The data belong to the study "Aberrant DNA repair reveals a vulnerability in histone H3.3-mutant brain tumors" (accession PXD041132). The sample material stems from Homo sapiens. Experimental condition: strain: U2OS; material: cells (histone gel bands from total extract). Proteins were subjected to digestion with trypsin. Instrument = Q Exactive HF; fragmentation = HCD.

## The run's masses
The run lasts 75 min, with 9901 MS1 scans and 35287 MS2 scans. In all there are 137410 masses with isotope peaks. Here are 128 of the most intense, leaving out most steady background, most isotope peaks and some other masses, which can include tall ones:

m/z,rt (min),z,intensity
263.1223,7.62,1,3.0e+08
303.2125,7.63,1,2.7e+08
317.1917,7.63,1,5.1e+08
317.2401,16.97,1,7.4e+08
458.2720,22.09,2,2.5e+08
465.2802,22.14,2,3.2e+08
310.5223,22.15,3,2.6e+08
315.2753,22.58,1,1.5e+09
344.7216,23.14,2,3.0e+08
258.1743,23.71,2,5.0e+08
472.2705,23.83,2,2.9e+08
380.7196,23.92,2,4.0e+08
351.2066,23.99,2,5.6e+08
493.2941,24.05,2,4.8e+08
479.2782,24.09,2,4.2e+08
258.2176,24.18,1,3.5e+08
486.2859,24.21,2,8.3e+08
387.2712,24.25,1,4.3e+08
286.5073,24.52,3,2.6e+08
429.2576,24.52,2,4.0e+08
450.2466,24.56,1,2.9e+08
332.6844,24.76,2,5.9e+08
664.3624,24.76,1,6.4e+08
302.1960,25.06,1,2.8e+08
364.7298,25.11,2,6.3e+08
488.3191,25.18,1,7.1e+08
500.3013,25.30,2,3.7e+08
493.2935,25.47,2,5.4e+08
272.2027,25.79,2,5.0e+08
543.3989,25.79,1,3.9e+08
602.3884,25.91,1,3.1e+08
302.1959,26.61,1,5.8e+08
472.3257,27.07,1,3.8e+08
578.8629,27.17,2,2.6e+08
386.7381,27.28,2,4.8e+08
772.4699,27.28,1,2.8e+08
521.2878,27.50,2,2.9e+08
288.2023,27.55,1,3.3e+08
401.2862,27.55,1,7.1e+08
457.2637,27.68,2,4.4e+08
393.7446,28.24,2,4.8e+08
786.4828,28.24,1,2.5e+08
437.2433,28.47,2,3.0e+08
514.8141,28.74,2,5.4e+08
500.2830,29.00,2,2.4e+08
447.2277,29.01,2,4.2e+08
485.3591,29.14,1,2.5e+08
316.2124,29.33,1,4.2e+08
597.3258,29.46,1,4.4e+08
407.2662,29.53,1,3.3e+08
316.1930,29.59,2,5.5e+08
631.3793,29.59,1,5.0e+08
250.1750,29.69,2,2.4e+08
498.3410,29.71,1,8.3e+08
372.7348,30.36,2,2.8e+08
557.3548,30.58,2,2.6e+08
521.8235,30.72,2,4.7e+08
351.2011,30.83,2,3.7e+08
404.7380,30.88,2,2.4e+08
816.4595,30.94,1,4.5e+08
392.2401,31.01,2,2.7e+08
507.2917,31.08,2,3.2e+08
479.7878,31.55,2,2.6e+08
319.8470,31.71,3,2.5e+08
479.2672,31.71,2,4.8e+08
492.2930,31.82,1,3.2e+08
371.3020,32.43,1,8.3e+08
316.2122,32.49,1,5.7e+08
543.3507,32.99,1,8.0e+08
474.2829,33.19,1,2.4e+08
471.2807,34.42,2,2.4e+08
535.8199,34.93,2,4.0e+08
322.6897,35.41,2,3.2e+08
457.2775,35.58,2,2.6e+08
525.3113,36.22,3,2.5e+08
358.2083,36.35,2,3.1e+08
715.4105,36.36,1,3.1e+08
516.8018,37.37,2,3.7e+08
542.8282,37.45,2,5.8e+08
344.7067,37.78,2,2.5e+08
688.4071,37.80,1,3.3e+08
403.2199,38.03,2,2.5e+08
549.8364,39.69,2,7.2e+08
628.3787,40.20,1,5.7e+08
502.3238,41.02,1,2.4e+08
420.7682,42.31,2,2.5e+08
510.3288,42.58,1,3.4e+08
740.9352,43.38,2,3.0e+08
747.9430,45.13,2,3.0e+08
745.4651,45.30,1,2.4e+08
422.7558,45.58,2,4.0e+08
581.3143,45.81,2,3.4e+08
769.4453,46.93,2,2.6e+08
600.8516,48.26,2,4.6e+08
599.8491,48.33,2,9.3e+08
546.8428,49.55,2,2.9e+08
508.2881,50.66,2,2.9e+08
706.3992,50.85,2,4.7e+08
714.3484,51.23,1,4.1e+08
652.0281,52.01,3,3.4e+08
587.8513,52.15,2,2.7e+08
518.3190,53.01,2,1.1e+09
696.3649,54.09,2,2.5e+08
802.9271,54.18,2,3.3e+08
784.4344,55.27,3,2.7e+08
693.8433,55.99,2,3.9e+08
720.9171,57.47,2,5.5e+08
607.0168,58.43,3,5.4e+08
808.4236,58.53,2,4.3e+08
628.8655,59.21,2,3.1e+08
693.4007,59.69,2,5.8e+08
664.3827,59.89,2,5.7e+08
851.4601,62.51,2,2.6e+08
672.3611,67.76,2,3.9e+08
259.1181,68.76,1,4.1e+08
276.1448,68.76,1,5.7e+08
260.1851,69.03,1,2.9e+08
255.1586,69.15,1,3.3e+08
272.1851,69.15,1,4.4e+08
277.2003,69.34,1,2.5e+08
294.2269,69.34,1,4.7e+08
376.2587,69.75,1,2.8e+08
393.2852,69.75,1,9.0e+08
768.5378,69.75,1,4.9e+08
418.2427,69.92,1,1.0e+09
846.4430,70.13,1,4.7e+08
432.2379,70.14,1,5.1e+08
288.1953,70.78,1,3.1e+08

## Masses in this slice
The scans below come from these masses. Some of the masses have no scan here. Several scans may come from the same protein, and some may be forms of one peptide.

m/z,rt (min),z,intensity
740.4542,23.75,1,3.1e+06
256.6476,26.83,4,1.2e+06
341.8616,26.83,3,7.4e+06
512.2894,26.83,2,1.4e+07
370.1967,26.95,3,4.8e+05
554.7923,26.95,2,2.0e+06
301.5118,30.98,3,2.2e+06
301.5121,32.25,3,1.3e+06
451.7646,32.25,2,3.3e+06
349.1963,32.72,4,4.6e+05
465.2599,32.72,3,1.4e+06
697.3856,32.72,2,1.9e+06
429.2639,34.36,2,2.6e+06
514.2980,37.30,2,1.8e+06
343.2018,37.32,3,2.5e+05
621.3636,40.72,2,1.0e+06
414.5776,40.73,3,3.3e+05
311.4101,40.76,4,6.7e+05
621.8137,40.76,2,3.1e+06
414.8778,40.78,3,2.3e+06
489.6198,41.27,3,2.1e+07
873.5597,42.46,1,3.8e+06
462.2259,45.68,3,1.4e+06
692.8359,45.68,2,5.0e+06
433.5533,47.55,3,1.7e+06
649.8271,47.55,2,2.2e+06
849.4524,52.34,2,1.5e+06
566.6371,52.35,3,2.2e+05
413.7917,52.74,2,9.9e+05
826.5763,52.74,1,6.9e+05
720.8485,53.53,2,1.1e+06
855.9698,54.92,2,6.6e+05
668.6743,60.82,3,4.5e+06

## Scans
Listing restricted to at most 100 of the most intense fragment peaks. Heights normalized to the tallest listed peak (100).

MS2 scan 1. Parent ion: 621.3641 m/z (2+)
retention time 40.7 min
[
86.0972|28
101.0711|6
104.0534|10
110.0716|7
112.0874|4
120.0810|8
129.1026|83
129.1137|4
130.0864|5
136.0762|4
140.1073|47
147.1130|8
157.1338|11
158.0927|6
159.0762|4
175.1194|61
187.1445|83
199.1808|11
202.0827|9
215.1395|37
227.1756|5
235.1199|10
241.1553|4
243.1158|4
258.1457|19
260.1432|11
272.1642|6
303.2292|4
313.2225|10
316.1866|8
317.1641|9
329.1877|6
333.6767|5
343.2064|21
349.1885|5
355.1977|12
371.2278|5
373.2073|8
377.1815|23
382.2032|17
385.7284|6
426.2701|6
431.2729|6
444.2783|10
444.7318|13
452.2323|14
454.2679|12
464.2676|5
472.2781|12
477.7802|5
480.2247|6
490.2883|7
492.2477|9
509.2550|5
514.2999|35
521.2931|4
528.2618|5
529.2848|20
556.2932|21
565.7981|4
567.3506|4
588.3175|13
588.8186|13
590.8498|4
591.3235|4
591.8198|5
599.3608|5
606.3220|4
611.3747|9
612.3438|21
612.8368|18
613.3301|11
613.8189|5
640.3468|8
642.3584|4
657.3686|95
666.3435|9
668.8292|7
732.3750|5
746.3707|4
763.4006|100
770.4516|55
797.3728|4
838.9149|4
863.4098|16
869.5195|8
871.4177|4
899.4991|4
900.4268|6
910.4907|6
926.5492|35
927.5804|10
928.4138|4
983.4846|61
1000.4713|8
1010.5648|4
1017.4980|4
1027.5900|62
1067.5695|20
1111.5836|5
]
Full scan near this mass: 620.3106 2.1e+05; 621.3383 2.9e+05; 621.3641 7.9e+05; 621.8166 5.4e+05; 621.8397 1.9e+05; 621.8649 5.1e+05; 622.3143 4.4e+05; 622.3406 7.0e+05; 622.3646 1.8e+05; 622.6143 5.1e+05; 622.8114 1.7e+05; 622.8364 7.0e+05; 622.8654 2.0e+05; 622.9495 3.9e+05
Peptide: TLTGVLPERQK
Assignment confidence: 99%
Also possible: none in contention
Peak identities:
86.0972	Imm-L/I
101.0711	Imm-Q
112.0874	Imm-R-NH3
129.1026	y1-H2O
129.1137	Imm-R
130.0864	y1-NH3
147.1130	y1
187.1445	a2
215.1395	b2
258.1457	y2-NH3
316.1866	b3
329.1877	y5^2+
355.1977	b4-H2O
371.2278	internal-LTGV
373.2073	b4
385.7284	y6^2+
431.2729	y3
454.2679	b5-H2O
472.2781	b5
514.2999	y9^2+
567.3506	b6-H2O
640.3468	y5-NH3
657.3686	y5
770.4516	y6
869.5195	y7
926.5492	y8
1010.5648	y9-NH3
1027.5900	y9
Likely also present: MKGYPHWPAR, charge 2, m/z 621.81; its peaks: y1 175.1194, b2 260.1432, b3 317.1641, y3 343.2064, b4 480.2247, y4 529.2848, y5 666.3435, y6 763.4006, y8 983.4846, y9 1111.5836

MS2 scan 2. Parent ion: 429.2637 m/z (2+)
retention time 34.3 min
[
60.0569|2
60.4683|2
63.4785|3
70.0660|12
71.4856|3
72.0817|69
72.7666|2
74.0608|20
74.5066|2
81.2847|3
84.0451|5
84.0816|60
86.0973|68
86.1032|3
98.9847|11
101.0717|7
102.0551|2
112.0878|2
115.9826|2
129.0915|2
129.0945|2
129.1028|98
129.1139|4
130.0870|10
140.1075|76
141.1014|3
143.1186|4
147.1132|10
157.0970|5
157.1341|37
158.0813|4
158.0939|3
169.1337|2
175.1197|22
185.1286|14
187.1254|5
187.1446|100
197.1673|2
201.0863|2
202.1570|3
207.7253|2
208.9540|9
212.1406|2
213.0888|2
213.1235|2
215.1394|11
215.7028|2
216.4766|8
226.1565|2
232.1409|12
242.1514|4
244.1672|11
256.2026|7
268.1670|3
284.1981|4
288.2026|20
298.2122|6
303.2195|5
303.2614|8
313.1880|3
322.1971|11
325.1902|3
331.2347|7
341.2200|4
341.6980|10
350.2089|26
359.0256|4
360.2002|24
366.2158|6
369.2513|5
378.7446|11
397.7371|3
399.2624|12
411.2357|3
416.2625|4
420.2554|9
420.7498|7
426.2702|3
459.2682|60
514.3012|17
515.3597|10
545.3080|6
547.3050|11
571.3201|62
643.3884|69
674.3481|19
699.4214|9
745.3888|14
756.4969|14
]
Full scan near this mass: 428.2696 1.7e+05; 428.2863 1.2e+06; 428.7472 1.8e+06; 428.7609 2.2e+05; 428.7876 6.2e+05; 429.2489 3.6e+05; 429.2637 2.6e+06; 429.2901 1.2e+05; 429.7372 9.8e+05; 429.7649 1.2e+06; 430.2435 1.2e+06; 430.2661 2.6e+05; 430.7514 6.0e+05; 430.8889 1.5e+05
Peptide: TLK(prop)VQGR
Assignment confidence: 90%
Also possible: none in contention
Peak identities:
72.0817	Imm-V
74.0608	a1
84.0451	Imm-Q-NH3
86.0973	Imm-L/I
101.0717	Imm-Q
112.0878	Imm-R-NH3
129.1139	Imm-R
158.0939	y1-NH3
175.1197	y1
187.1446	a2
215.1394	b2
232.1409	y2
256.2026	internal-K(prop)V-CO
284.1981	internal-K(prop)V
298.2122	internal-LK(prop)
322.1971	y5^2+
360.2002	y3
378.7446	y6^2+
399.2624	b3
420.2554	precursor-H2O^2+
420.7498	precursor-NH3^2+
459.2682	y4
643.3884	y5

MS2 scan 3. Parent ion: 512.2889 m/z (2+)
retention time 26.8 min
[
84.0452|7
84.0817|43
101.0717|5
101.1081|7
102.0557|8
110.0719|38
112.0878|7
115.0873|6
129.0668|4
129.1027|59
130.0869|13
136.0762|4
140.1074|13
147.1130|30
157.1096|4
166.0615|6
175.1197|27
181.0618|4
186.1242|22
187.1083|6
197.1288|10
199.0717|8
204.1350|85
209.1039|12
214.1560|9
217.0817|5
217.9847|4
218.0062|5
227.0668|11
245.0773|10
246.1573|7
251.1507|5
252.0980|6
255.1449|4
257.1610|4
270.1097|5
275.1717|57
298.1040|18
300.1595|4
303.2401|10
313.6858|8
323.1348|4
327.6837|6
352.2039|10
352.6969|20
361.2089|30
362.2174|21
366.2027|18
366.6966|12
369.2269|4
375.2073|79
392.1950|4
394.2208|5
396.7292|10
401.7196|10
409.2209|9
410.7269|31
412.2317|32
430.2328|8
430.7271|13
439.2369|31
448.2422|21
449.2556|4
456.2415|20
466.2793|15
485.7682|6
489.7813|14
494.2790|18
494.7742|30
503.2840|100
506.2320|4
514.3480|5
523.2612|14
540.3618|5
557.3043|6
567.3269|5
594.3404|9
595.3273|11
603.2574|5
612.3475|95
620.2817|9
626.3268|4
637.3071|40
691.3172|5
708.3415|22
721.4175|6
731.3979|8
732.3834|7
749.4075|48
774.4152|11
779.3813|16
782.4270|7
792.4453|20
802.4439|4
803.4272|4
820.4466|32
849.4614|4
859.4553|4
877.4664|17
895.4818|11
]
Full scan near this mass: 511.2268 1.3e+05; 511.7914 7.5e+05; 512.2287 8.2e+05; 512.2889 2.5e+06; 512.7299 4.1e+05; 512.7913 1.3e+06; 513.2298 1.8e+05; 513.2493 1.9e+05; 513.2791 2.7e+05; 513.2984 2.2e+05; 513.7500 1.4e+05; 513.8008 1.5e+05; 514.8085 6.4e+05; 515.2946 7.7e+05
Peptide: QIRVDHAGK
Assignment confidence: 99%
Also possible: none in contention
Peak identities:
84.0452	Imm-Q-NH3
84.0817	Imm-K-NH3
101.0717	a1
101.1081	Imm-K
110.0719	Imm-H
112.0878	Imm-R-NH3
129.0668	internal-AG
129.1027	y1-H2O
130.0869	y1-NH3
147.1130	y1
186.1242	y2-H2O
187.1083	y2-NH3
204.1350	y2
209.1039	internal-HA
214.1560	a2
257.1610	y3-H2O
275.1717	y3
366.2027	b6-H2O^2+
366.6966	b6-NH3^2+
375.2073	b6^2+
394.2208	y4-H2O
401.7196	b7-H2O^2+
410.7269	b7^2+
412.2317	y4
430.2328	b8-H2O^2+
430.7271	b8-NH3^2+
439.2369	b8^2+
503.2840	precursor-H2O^2+
594.3404	b5-H2O
595.3273	b5-NH3
612.3475	b5
626.3268	y6
721.4175	a6
731.3979	b6-H2O
732.3834	b6-NH3
749.4075	b6
782.4270	y7
792.4453	a7
820.4466	b7
859.4553	b8-H2O
877.4664	b8

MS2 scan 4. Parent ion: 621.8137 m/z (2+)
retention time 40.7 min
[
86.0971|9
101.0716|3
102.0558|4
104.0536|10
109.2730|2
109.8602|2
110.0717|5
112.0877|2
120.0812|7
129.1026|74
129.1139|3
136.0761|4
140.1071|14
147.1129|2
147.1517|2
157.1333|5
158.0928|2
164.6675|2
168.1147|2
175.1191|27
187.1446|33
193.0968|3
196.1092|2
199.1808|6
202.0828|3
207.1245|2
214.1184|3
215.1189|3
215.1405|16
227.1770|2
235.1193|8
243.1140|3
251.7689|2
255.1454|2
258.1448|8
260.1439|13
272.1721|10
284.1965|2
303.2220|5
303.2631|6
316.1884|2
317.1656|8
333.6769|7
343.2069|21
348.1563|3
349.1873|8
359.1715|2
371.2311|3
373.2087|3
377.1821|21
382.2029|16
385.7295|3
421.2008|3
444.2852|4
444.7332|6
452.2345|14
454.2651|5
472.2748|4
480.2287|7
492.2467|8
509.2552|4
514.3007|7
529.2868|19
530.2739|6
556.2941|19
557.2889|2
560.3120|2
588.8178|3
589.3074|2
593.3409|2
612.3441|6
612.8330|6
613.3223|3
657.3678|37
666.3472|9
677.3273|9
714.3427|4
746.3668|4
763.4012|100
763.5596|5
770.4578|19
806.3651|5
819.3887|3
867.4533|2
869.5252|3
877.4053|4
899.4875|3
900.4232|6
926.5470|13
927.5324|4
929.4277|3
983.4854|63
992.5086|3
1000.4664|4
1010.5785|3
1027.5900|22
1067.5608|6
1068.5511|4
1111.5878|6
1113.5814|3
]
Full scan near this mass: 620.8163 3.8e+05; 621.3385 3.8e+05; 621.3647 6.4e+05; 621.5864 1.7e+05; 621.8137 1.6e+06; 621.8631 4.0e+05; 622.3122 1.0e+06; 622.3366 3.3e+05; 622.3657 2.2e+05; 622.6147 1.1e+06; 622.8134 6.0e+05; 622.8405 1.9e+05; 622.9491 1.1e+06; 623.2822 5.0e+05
Peptide: MKGYPHWPAR
Assignment confidence: 98%
Also possible: none in contention
Peak identities:
104.0536	Imm-M
110.0717	Imm-H
112.0877	Imm-R-NH3
129.1139	Imm-R
136.0761	Imm-Y
158.0928	y1-NH3
175.1191	y1
207.1245	internal-PH-CO
235.1193	internal-PH
243.1140	b2-NH3
260.1439	b2
317.1656	b3
333.6769	y5^2+
343.2069	y3
349.1873	internal-KGY
382.2029	y6^2+
421.2008	internal-PHW
452.2345	a4
480.2287	b4
492.2467	y8^2+
529.2868	y4
556.2941	y9^2+
666.3472	y5
714.3427	b6
746.3668	y6-NH3
763.4012	y6
900.4232	b7
983.4854	y8
1111.5878	y9
Likely also present: TLTGVLPERQK, charge 2, m/z 621.36; its peaks: y1 147.1129, b2 215.1405, b3 316.1884, b4 373.2087, b5 472.2748, y4 560.3120, y5 657.3678, y6 770.4578, y7 869.5252, y8 926.5470, y9 1027.5900

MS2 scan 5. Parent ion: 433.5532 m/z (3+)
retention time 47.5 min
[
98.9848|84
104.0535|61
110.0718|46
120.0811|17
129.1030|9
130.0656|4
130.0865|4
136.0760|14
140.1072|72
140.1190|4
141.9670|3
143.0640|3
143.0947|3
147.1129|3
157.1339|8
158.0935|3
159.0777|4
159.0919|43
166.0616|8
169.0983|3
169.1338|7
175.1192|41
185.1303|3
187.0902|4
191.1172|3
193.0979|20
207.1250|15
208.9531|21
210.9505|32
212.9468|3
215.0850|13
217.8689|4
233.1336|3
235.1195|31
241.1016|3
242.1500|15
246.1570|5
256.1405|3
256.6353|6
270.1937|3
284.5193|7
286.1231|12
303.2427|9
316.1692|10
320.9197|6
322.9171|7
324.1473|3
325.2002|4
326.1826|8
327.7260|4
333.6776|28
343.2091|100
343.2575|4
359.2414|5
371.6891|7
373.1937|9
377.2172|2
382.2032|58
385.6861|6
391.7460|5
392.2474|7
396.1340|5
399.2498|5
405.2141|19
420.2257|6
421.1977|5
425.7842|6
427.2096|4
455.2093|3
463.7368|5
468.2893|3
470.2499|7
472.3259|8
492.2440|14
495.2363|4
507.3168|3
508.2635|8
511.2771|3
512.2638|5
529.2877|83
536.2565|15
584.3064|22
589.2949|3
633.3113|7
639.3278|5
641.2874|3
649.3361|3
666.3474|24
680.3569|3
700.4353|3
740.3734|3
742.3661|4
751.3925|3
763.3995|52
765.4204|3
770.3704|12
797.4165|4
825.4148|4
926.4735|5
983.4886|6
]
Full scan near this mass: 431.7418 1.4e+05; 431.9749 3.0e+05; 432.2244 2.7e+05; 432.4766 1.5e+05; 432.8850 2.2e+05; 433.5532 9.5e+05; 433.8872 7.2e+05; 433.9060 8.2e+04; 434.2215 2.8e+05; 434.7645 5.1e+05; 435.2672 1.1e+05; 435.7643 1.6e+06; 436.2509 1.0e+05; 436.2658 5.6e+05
Relative to scan 4, this peptide measures about 56.02 Da heavier. Shared peaks include scan 4's y3, y4, y5, y5^2+, y6, y6^2+, y8 and y8^2+. Shifted by that mass, divided by the ion's charge: that scan's b2 to 316.1692, b3 to 373.1937, b4 to 536.2565, b6 to 770.3704, y9^2+ to 584.3064.
Peptide: MK(prop)GYPHWPAR
Assignment confidence: 90%
Also possible: none in contention
Peak identities:
104.0535	Imm-M
110.0718	Imm-H
136.0760	Imm-Y
158.0935	y1-NH3
159.0919	Imm-W
169.0983	internal-PA
175.1192	y1
207.1250	internal-PH-CO
235.1195	internal-PH
242.1500	internal-K(prop)G
246.1570	y2
256.6353	y4-NH3^2+
316.1692	b2
324.1473	internal-HW
325.2002	y3-H2O
326.1826	y3-NH3
333.6776	y5^2+
343.2091	y3
373.1937	b3
382.2032	y6^2+
385.6861	b6^2+
405.2141	internal-K(prop)GY
421.1977	internal-PHW
463.7368	y7^2+
492.2440	y8^2+
508.2635	a4
511.2771	y4-H2O
512.2638	y4-NH3
529.2877	y4
536.2565	b4
584.3064	y9^2+
633.3113	b5
666.3474	y5
742.3661	a6
763.3995	y6
770.3704	b6
926.4735	y7
983.4886	y8

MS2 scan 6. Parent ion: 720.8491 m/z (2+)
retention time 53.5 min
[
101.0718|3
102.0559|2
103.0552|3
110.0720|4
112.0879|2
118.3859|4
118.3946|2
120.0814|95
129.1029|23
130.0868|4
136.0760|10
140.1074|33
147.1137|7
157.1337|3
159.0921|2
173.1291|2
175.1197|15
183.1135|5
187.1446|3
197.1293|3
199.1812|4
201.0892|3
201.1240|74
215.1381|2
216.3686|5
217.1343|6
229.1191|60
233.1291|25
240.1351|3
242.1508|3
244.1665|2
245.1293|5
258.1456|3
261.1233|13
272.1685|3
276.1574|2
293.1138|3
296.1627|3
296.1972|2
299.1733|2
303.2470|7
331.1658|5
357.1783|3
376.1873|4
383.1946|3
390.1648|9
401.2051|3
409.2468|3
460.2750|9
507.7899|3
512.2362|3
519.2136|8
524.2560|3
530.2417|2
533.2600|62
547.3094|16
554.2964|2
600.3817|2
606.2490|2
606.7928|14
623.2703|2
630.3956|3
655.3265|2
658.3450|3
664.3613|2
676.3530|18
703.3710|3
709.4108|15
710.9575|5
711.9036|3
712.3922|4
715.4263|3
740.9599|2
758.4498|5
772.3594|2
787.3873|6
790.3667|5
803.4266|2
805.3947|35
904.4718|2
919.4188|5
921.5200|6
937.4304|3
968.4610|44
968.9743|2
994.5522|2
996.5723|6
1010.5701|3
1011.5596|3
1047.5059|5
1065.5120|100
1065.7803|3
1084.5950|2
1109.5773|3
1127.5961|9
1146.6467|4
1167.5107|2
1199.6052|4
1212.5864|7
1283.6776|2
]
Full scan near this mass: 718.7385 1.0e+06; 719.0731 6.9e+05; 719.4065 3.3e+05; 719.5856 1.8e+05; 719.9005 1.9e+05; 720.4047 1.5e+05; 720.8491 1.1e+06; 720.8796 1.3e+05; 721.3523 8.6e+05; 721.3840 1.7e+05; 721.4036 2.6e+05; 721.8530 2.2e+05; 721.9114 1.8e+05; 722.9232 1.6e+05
Peptide: DLFPYEESK(prop)EK
Assignment confidence: 90%
Also possible: none in contention
Peak identities:
102.0559	Imm-E
120.0814	Imm-F
129.1029	y1-H2O
130.0868	y1-NH3
136.0760	Imm-Y
147.1137	y1
201.1240	a2
217.1343	internal-FP-CO
229.1191	b2
233.1291	internal-PY-CO
245.1293	internal-FP
258.1456	y2-H2O
261.1233	internal-PY
276.1574	y2
293.1138	internal-YE
376.1873	b3
383.1946	internal-ESK(prop)-H2O
390.1648	internal-PYE
401.2051	internal-ESK(prop)
460.2750	y3
519.2136	internal-PYEE
524.2560	y8-H2O^2+
533.2600	y8^2+
547.3094	y4
606.7928	y9^2+
658.3450	y5-H2O
676.3530	y5
787.3873	y6-H2O
790.3667	internal-PYEESK(prop)
805.3947	y6
968.4610	y7
1047.5059	y8-H2O
1065.5120	y8
1212.5864	y9

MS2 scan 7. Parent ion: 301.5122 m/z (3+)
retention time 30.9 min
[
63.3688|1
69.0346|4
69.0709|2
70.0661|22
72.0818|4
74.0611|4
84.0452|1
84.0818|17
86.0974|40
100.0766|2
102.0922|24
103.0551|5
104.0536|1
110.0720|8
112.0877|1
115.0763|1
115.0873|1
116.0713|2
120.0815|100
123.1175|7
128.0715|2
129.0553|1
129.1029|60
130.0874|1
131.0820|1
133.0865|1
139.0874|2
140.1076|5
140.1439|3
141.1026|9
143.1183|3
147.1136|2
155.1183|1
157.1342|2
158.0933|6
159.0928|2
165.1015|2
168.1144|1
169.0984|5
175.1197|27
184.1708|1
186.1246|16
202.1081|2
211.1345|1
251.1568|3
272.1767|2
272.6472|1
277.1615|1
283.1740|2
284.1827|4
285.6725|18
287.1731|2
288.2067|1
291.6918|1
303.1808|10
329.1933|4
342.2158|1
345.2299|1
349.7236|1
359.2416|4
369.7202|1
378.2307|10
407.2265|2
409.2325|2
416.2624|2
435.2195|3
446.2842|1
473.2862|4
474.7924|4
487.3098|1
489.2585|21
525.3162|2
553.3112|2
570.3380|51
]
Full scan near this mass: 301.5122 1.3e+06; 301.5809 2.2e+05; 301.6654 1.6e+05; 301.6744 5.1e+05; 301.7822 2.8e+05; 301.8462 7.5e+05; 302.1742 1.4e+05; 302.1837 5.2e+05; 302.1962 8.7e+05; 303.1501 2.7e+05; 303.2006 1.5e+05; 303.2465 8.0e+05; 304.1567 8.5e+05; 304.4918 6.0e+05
Peptide: FGKPNK(prop)R
Assignment confidence: 90%
Also possible: none in contention
Peak identities:
70.0661	Imm-P
84.0818	Imm-K-NH3
112.0877	Imm-R-NH3
120.0815	Imm-F
158.0933	y1-NH3
175.1197	y1
186.1246	internal-GK
272.6472	b5^2+
277.1615	y4-NH3^2+
285.6725	y4^2+
342.2158	y2-NH3
349.7236	y5^2+
359.2416	y2
369.7202	y6-NH3^2+
378.2307	y6^2+
473.2862	y3
553.3112	y4-NH3
570.3380	y4

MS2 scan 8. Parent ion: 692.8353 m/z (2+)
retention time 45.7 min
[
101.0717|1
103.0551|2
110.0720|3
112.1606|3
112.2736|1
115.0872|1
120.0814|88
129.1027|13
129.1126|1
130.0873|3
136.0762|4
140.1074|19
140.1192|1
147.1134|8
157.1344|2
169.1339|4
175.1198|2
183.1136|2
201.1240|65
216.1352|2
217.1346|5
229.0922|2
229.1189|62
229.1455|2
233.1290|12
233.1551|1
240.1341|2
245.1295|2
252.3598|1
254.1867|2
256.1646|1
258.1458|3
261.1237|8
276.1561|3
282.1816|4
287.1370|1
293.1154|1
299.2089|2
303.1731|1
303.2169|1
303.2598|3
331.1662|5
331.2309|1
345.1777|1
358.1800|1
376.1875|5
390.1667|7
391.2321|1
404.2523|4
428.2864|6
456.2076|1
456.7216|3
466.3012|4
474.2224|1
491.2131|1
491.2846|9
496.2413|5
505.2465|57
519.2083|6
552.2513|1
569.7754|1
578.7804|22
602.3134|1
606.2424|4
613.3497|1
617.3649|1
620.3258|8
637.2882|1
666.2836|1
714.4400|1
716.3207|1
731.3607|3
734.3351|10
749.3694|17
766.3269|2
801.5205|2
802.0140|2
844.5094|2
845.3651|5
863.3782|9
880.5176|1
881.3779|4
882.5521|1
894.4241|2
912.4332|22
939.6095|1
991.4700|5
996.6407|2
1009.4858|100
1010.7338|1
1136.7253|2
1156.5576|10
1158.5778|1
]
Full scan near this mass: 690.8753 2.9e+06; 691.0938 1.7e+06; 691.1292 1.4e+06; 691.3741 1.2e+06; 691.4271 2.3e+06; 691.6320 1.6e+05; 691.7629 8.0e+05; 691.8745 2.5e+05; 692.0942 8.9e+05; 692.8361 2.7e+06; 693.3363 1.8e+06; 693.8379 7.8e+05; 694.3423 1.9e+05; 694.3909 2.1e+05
Against scan 6, this peptide measures about 56.03 Da lighter. The peaks in common include that scan's b2, b3, y1 and y2. Shifted by that mass: scan 6's y3 to 404.2523, y4 to 491.2846, y5 to 620.3258, y6 to 749.3694, y7 to 912.4332.
Peptide: DLFPYEESKEK
Assignment confidence: 99%
Also possible: none in contention
Peak identities:
120.0814	Imm-F
129.1027	y1-H2O
130.0873	y1-NH3
136.0762	Imm-Y
147.1134	y1
201.1240	a2
216.1352	internal-SK
217.1346	internal-FP-CO
229.1189	b2
233.1290	internal-PY-CO
245.1295	internal-FP
258.1458	y2-H2O
261.1237	internal-PY
276.1561	y2
293.1154	internal-YE
345.1777	internal-ESK
358.1800	b3-H2O
376.1875	b3
390.1667	internal-PYE
404.2523	y3
456.7216	y7^2+
474.2224	internal-EESK
491.2846	y4
496.2413	y8-H2O^2+
505.2465	y8^2+
519.2083	internal-PYEE
569.7754	y9-H2O^2+
578.7804	y9^2+
602.3134	y5-H2O
606.2424	internal-PYEES
620.3258	y5
731.3607	y6-H2O
734.3351	internal-PYEESK
749.3694	y6
894.4241	y7-H2O
912.4332	y7
991.4700	y8-H2O
1009.4858	y8
1156.5576	y9

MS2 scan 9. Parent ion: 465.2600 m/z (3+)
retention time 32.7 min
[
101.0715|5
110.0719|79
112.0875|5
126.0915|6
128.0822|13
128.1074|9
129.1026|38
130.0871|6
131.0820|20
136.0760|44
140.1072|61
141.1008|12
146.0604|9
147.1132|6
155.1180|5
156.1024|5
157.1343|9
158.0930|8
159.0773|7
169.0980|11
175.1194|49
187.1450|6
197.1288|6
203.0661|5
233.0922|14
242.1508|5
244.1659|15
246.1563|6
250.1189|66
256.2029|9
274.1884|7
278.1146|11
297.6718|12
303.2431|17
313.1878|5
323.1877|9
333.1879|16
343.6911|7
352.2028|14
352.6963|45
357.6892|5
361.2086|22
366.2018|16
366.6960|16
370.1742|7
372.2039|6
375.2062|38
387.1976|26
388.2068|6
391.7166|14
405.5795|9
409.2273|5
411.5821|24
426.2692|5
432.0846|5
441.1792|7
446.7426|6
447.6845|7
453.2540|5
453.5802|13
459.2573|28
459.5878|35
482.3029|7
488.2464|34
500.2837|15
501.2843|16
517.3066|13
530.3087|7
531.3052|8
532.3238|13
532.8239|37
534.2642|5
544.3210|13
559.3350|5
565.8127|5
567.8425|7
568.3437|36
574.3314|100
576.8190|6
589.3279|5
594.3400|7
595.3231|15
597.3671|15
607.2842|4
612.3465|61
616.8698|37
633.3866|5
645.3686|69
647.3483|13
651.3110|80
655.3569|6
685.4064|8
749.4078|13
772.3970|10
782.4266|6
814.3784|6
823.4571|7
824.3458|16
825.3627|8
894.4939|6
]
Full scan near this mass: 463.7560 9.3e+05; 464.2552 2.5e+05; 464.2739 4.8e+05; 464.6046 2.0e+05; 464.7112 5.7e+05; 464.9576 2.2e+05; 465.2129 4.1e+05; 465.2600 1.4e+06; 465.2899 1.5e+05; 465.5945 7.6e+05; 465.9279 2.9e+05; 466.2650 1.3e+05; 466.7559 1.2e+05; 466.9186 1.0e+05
Against scan 3, this peptide measures about 370.19 Da heavier. The peaks in common include that scan's b5, b6 and b6^2+. Shifted by that mass: that scan's y1 to 517.3066 (y4 here), y2 to 574.3314 (y5 here), y3 to 645.3686 (y6 here), y4 to 782.4266 (y7 here).
Peptide: QIRVDHAGK(prop)SAR
Assignment confidence: 90%
Also possible: none in contention
Peak identities:
101.0715	a1
110.0719	Imm-H
112.0875	Imm-R-NH3
158.0930	y1-NH3
175.1194	y1
242.1508	b2
246.1563	y2
297.6718	b5-H2O^2+
313.1878	internal-AGK(prop)
323.1877	y6^2+
333.1879	y3
366.2018	b6-H2O^2+
366.6960	b6-NH3^2+
375.2062	b6^2+
391.7166	y7^2+
459.2573	precursor-H2O^3+
459.5878	precursor-NH3^3+
500.2837	y4-NH3
517.3066	y4
565.8127	b10-H2O^2+
574.3314	y5
576.8190	y10^2+
594.3400	b5-H2O
595.3231	b5-NH3
612.3465	b5
645.3686	y6
749.4078	b6
782.4266	y7

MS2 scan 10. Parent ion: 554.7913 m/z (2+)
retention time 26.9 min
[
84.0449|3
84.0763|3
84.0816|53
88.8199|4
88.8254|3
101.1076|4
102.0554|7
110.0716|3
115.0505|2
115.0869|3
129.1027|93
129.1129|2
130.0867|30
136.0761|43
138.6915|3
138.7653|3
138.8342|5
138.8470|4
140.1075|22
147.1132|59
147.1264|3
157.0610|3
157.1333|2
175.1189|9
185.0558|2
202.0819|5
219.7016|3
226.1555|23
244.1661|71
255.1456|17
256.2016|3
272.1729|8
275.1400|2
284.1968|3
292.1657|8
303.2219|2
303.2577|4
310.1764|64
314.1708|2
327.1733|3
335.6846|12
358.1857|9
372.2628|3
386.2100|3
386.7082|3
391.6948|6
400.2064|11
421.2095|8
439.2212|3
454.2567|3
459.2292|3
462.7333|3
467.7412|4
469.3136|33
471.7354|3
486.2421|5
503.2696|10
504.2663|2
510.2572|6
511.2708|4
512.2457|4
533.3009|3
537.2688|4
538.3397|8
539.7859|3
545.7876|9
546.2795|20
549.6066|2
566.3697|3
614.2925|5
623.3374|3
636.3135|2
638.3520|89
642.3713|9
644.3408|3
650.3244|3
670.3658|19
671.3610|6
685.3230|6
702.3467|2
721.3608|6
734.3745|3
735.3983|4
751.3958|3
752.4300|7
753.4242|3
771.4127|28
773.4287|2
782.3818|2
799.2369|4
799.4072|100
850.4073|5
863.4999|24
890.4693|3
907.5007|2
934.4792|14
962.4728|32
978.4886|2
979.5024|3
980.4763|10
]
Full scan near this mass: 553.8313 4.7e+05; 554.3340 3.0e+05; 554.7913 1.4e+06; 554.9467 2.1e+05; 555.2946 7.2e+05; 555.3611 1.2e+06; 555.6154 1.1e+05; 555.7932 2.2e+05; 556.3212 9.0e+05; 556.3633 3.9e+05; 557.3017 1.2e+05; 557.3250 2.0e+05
Peptide: SNRQK(prop)EYK
Assignment confidence: 90%
Also possible: none in contention
Peak identities:
84.0449	Imm-E-H2O
84.0816	Imm-K-NH3
101.1076	Imm-K
102.0554	Imm-E
129.1027	y1-H2O
129.1129	Imm-R
130.0867	y1-NH3
136.0761	Imm-Y
147.1132	y1
185.0558	b2-NH3
202.0819	b2
292.1657	y2-H2O
310.1764	y2
327.1733	b5-NH3^2+
335.6846	b5^2+
358.1857	b3
391.6948	b6-NH3^2+
400.2064	b6^2+
421.2095	y3-H2O
439.2212	y3
454.2567	y6^2+
486.2421	b4
511.2708	y7^2+
545.7876	precursor-H2O^2+
546.2795	precursor-NH3^2+
623.3374	y4
642.3713	a5
670.3658	b5
734.3745	y5-NH3
751.3958	y5
771.4127	a6
782.3818	b6-NH3
799.4072	b6
890.4693	y6-NH3
907.5007	y6
934.4792	a7
962.4728	b7

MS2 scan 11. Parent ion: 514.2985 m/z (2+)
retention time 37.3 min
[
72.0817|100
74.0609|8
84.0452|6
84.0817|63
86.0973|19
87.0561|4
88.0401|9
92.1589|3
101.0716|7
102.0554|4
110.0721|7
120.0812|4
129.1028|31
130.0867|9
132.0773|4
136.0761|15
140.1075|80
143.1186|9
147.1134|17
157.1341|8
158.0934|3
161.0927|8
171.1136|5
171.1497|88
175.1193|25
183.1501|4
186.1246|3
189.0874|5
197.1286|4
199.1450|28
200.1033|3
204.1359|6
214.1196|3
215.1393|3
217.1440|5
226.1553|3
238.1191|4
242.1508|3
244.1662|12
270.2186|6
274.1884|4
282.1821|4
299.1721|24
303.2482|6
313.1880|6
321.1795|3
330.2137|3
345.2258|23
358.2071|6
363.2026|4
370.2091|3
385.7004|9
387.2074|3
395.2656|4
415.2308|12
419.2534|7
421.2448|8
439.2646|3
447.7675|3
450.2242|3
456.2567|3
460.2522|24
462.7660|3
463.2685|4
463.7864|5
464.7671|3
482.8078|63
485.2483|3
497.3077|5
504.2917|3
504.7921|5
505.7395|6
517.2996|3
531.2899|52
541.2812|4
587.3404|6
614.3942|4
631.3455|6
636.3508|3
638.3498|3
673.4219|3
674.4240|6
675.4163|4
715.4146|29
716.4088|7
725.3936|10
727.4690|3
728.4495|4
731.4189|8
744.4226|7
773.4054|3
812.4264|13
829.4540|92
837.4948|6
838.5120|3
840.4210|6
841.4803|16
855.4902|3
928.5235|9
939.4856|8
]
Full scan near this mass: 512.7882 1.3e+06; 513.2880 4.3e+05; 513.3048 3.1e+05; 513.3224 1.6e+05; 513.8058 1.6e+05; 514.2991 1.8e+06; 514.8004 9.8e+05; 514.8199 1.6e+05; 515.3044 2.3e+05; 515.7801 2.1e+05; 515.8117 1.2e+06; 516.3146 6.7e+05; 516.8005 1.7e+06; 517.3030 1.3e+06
Peptide: VVNK(prop)ADAVR
Assignment confidence: 90%
Also possible: none in contention
Peak identities:
72.0817	Imm-V
87.0561	Imm-N
88.0401	Imm-D
143.1186	internal-AV-CO
158.0934	y1-NH3
171.1136	internal-AV
171.1497	a2
175.1193	y1
186.1246	internal-VN-CO
199.1450	b2
214.1196	internal-VN
274.1884	y2
299.1721	internal-NK(prop)
313.1880	b3
345.2258	y3
358.2071	y6^2+
370.2091	internal-NK(prop)A
415.2308	y7^2+
456.2567	y8-NH3^2+
460.2522	y4
464.7671	y8^2+
497.3077	b4
531.2899	y5
715.4146	y6
812.4264	y7-NH3
829.4540	y7
928.5235	y8

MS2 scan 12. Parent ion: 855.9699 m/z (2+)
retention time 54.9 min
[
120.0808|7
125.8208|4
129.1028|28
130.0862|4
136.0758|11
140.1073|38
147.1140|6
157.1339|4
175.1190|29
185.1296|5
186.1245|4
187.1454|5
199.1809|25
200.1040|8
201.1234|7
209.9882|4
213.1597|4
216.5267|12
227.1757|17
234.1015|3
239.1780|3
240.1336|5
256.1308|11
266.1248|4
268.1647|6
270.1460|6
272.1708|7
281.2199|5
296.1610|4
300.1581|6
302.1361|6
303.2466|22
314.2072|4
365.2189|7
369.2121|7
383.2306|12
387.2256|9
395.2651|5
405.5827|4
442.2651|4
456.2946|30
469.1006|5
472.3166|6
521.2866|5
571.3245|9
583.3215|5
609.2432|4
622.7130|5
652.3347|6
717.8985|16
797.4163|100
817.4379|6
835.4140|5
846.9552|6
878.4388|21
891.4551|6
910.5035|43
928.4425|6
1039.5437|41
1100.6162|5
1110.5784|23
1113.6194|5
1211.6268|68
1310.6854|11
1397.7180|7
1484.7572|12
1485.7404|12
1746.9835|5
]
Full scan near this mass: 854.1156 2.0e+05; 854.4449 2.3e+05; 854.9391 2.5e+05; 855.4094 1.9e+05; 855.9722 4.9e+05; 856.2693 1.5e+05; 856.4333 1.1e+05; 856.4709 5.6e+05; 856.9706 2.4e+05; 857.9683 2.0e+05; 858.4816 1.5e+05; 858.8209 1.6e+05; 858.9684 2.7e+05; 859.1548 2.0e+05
Peptide: LLSSVTAELPEDK(prop)PR
Assignment confidence: 90%
Also possible: none in contention
Peak identities:
175.1190	y1
199.1809	a2
201.1234	internal-LS
227.1757	b2
272.1708	y2
300.1581	internal-DK(prop)
302.1361	internal-TAE
314.2072	b3
383.2306	b4-H2O
387.2256	internal-LSSV
456.2946	y3
571.3245	y4
797.4163	y6
846.9552	precursor-H2O^2+
910.5035	y7
1039.5437	y8
1110.5784	y9
1211.6268	y10
1310.6854	y11
1397.7180	y12
1484.7572	y13

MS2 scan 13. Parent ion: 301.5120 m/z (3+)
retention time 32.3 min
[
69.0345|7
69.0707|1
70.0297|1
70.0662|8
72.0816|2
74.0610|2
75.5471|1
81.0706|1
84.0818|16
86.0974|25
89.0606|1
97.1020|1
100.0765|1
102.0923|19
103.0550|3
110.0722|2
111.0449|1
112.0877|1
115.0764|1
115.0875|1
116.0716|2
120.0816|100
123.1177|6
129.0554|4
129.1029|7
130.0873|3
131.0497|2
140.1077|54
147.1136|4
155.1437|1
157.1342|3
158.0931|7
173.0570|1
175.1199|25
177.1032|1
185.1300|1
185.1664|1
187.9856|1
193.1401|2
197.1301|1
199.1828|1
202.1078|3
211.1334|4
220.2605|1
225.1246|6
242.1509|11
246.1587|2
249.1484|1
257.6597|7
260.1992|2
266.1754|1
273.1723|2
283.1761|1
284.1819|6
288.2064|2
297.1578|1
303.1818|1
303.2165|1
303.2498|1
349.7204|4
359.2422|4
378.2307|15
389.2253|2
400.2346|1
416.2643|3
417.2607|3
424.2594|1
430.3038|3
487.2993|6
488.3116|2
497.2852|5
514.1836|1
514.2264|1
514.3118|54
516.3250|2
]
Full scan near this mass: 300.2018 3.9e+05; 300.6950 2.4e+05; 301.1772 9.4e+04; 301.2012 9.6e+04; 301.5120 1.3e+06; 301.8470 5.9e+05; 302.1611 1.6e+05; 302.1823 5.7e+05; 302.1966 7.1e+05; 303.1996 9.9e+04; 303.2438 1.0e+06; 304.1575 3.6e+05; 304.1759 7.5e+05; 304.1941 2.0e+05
The same precursor as scan 7. A modification may sit on another residue here, which would move the fragments between the two sites. Recurring here: that scan's y1, y5^2+ and y6^2+.
Peptide: FGK(prop)PNKR
Assignment confidence: 90%
Also possible: none in contention
Peak identities:
70.0662	Imm-P
84.0818	Imm-K-NH3
112.0877	Imm-R-NH3
120.0816	Imm-F
158.0931	y1-NH3
175.1199	y1
177.1032	a2
242.1509	internal-GK(prop)
249.1484	y4-NH3^2+
257.6597	y4^2+
303.2165	y2
349.7204	y5^2+
378.2307	y6^2+
389.2253	b3
400.2346	y3-NH3
417.2607	y3
497.2852	y4-NH3
514.3118	y4

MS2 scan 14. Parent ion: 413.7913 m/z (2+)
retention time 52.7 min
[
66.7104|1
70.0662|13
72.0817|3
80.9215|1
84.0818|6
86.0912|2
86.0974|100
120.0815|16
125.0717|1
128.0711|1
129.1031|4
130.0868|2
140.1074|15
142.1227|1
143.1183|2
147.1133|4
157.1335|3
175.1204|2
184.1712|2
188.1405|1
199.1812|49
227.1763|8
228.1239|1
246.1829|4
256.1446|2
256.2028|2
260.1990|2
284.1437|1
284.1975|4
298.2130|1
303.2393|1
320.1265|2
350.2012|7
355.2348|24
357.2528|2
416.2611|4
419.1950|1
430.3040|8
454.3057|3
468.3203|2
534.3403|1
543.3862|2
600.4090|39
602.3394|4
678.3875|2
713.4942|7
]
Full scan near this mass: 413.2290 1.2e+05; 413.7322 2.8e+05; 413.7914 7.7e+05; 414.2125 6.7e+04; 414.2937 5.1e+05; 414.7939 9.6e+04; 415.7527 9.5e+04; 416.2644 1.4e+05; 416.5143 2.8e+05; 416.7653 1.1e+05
Peptide: LLGLK(prop)VK
Assignment confidence: 90%
Also possible: none in contention
Peak identities:
72.0817	Imm-V
84.0818	Imm-K-NH3
86.0974	Imm-L/I
129.1031	y1-H2O
130.0868	y1-NH3
147.1133	y1
199.1812	a2
227.1763	b2
246.1829	y2
256.2028	a3
284.1975	b3
298.2130	internal-LK(prop)
355.2348	internal-GLK(prop)
357.2528	y6^2+
430.3040	y3
454.3057	internal-GLK(prop)V
468.3203	internal-LGLK(prop)
543.3862	y4
600.4090	y5
713.4942	y6

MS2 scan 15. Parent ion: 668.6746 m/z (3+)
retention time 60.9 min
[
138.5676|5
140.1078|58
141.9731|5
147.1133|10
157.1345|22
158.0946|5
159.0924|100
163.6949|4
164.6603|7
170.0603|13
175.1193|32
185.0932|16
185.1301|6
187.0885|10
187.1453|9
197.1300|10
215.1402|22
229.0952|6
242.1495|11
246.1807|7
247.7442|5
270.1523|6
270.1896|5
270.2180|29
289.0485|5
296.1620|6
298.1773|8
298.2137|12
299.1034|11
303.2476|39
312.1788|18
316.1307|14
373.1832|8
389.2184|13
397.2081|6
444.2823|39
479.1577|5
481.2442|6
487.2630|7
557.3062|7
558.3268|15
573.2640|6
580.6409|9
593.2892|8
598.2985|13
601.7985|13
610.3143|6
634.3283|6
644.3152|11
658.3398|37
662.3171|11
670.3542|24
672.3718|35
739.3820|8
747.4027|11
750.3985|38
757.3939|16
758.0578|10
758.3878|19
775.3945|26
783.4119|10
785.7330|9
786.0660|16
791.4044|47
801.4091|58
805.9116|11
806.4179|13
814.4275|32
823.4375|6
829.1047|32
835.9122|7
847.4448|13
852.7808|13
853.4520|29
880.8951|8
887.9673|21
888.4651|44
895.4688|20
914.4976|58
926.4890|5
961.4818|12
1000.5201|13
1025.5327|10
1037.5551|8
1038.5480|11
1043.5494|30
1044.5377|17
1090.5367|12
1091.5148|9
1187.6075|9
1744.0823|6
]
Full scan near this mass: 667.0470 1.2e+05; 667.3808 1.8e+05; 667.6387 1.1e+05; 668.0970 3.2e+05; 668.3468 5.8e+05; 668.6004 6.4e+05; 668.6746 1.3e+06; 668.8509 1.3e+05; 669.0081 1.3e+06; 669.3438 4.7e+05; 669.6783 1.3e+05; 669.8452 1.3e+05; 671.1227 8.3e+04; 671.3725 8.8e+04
Peptide: (prop)-KGFSEGLWEIENNPTVK
Assignment confidence: 50%
Also possible: K(prop)GFSEGLWEIENNPTVK (35%)
The peaks do not settle the modification site.
Peak identities for the leading candidate:
147.1133	y1
157.1345	a1
159.0924	Imm-W
185.1301	b1
242.1495	b2
246.1807	y2
298.1773	internal-PTV
389.2184	b3
444.2823	y4
481.2442	b8^2+
558.3268	y5
644.3152	b6-H2O
662.3171	b6
672.3718	y6
747.4027	a7
757.3939	b7-H2O
775.3945	b7
783.4119	y7-H2O
801.4091	y7
914.4976	y8
961.4818	b8
1025.5327	y9-H2O
1043.5494	y9
1090.5367	b9

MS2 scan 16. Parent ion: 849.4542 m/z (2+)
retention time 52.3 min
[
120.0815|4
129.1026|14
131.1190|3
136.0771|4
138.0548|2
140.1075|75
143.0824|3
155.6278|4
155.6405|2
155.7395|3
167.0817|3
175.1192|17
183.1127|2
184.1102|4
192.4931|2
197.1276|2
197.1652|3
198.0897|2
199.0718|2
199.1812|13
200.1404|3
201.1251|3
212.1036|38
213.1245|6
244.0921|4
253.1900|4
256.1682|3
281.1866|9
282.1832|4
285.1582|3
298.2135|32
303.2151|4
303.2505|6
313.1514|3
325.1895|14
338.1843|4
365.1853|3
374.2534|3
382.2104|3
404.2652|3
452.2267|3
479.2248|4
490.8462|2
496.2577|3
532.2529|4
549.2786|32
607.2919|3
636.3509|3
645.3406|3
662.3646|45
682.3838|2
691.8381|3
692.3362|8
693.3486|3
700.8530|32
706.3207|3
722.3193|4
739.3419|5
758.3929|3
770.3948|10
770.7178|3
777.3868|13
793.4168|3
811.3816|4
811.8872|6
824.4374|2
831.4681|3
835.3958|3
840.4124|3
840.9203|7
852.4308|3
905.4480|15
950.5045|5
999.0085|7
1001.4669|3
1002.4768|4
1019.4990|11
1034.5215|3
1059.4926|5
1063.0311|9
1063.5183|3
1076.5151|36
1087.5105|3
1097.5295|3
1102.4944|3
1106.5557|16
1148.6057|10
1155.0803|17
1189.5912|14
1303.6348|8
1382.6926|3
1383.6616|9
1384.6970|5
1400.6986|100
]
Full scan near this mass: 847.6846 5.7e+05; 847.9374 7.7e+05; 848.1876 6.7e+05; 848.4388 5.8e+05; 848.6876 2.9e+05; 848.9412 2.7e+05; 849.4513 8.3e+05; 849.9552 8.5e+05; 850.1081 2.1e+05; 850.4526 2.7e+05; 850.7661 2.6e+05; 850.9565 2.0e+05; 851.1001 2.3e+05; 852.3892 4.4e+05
Peptide: LK(prop)PNLGNGADLPNYR
Assignment confidence: 90%
Also possible: none in contention
Peak identities:
136.0771	Imm-Y
175.1192	y1
184.1102	internal-PN-CO
212.1036	internal-PN
244.0921	internal-GAD
281.1866	b2-NH3
282.1832	internal-K(prop)P
285.1582	internal-NLG
298.2135	b2
325.1895	internal-PNL
338.1843	y2
382.2104	internal-PNLG
452.2267	y3
532.2529	y4-NH3
549.2786	y4
645.3406	y5-NH3
662.3646	y5
691.8381	y13-H2O^2+
692.3362	y13-NH3^2+
700.8530	y13^2+
777.3868	y6
905.4480	y8
1002.4768	y9-NH3
1019.4990	y9
1059.4926	y10-NH3
1076.5151	y10
1189.5912	y11
1303.6348	y12
1382.6926	y13-H2O
1383.6616	y13-NH3
1400.6986	y13

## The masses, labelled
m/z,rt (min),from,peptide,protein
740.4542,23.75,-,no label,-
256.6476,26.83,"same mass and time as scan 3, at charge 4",QIRVDHAGK,RBM3
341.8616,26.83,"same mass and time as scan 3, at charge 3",QIRVDHAGK,RBM3
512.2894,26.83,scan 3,QIRVDHAGK,RBM3
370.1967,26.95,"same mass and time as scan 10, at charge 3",SNRQK(prop)EYK,HDGF
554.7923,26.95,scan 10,SNRQK(prop)EYK,HDGF
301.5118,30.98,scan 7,FGKPNK(prop)R,HDGF (or a close relative)
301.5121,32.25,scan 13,FGK(prop)PNKR,HDGF (or a close relative)
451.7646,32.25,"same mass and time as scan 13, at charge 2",FGK(prop)PNKR,HDGF (or a close relative)
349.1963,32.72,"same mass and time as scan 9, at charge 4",QIRVDHAGK(prop)SAR,RBM3
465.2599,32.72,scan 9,QIRVDHAGK(prop)SAR,RBM3
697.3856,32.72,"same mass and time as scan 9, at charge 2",QIRVDHAGK(prop)SAR,RBM3
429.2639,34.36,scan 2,TLK(prop)VQGR,"ITIH4 of Bos taurus, a contaminant"
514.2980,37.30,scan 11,VVNK(prop)ADAVR,"ITIH4 of Bos taurus, a contaminant"
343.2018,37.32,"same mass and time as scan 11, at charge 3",VVNK(prop)ADAVR,"ITIH4 of Bos taurus, a contaminant"
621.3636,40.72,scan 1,TLTGVLPERQK,UBLCP1
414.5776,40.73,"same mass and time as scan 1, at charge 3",TLTGVLPERQK,UBLCP1
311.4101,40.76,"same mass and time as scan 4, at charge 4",MKGYPHWPAR,HDGF (or a close relative)
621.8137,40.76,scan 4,MKGYPHWPAR,HDGF (or a close relative)
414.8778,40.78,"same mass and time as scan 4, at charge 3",MKGYPHWPAR,HDGF (or a close relative)
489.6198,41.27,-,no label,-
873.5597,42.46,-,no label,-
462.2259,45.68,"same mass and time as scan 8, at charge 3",DLFPYEESKEK,HDGF
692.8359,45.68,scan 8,DLFPYEESKEK,HDGF
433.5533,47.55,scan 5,MK(prop)GYPHWPAR,HDGF (or a close relative)
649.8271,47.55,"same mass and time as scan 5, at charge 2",MK(prop)GYPHWPAR,HDGF (or a close relative)
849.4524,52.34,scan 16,LK(prop)PNLGNGADLPNYR,NUDC
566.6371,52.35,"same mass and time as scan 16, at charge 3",LK(prop)PNLGNGADLPNYR,NUDC
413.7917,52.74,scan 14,LLGLK(prop)VK,UBLCP1 (or a close relative)
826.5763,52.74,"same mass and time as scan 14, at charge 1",LLGLK(prop)VK,UBLCP1 (or a close relative)
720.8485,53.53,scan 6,DLFPYEESK(prop)EK,HDGF
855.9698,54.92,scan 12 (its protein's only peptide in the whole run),LLSSVTAELPEDK(prop)PR,QTRT2 (rests on one peptide)
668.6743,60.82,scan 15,(prop)-KGFSEGLWEIENNPTVK (site uncertain),HDGF

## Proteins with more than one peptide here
- Scans 1 and 14: 2 peptides of Ubiquitin-like domain-containing CTD phosphatase 1 (UBLCP1, Q8WVY7). These scans cover residues 34-51 of its 318 residues. 1 of the peptides could also come from a close relative.
- Scans 2 and 11: 2 peptides of Inter-alpha-trypsin inhibitor heavy chain H4 (ITIH4, Q3T052, Bos taurus), a common contaminant. These scans cover residues 58-66 and 882-888 of its 916 residues.
- Scans 3 and 9: 2 peptides of RNA-binding protein 3 (RBM3, P98179). These scans cover residues 76-87 of its 157 residues.
- Scans 4, 5, 6, 7, 8, 10, 13 and 15: 5 peptides of Hepatoma-derived growth factor (HDGF, P51858). These scans cover residues 4-11, 20-29 and 62-96 of its 240 residues. 2 of the peptides could also come from a close relative.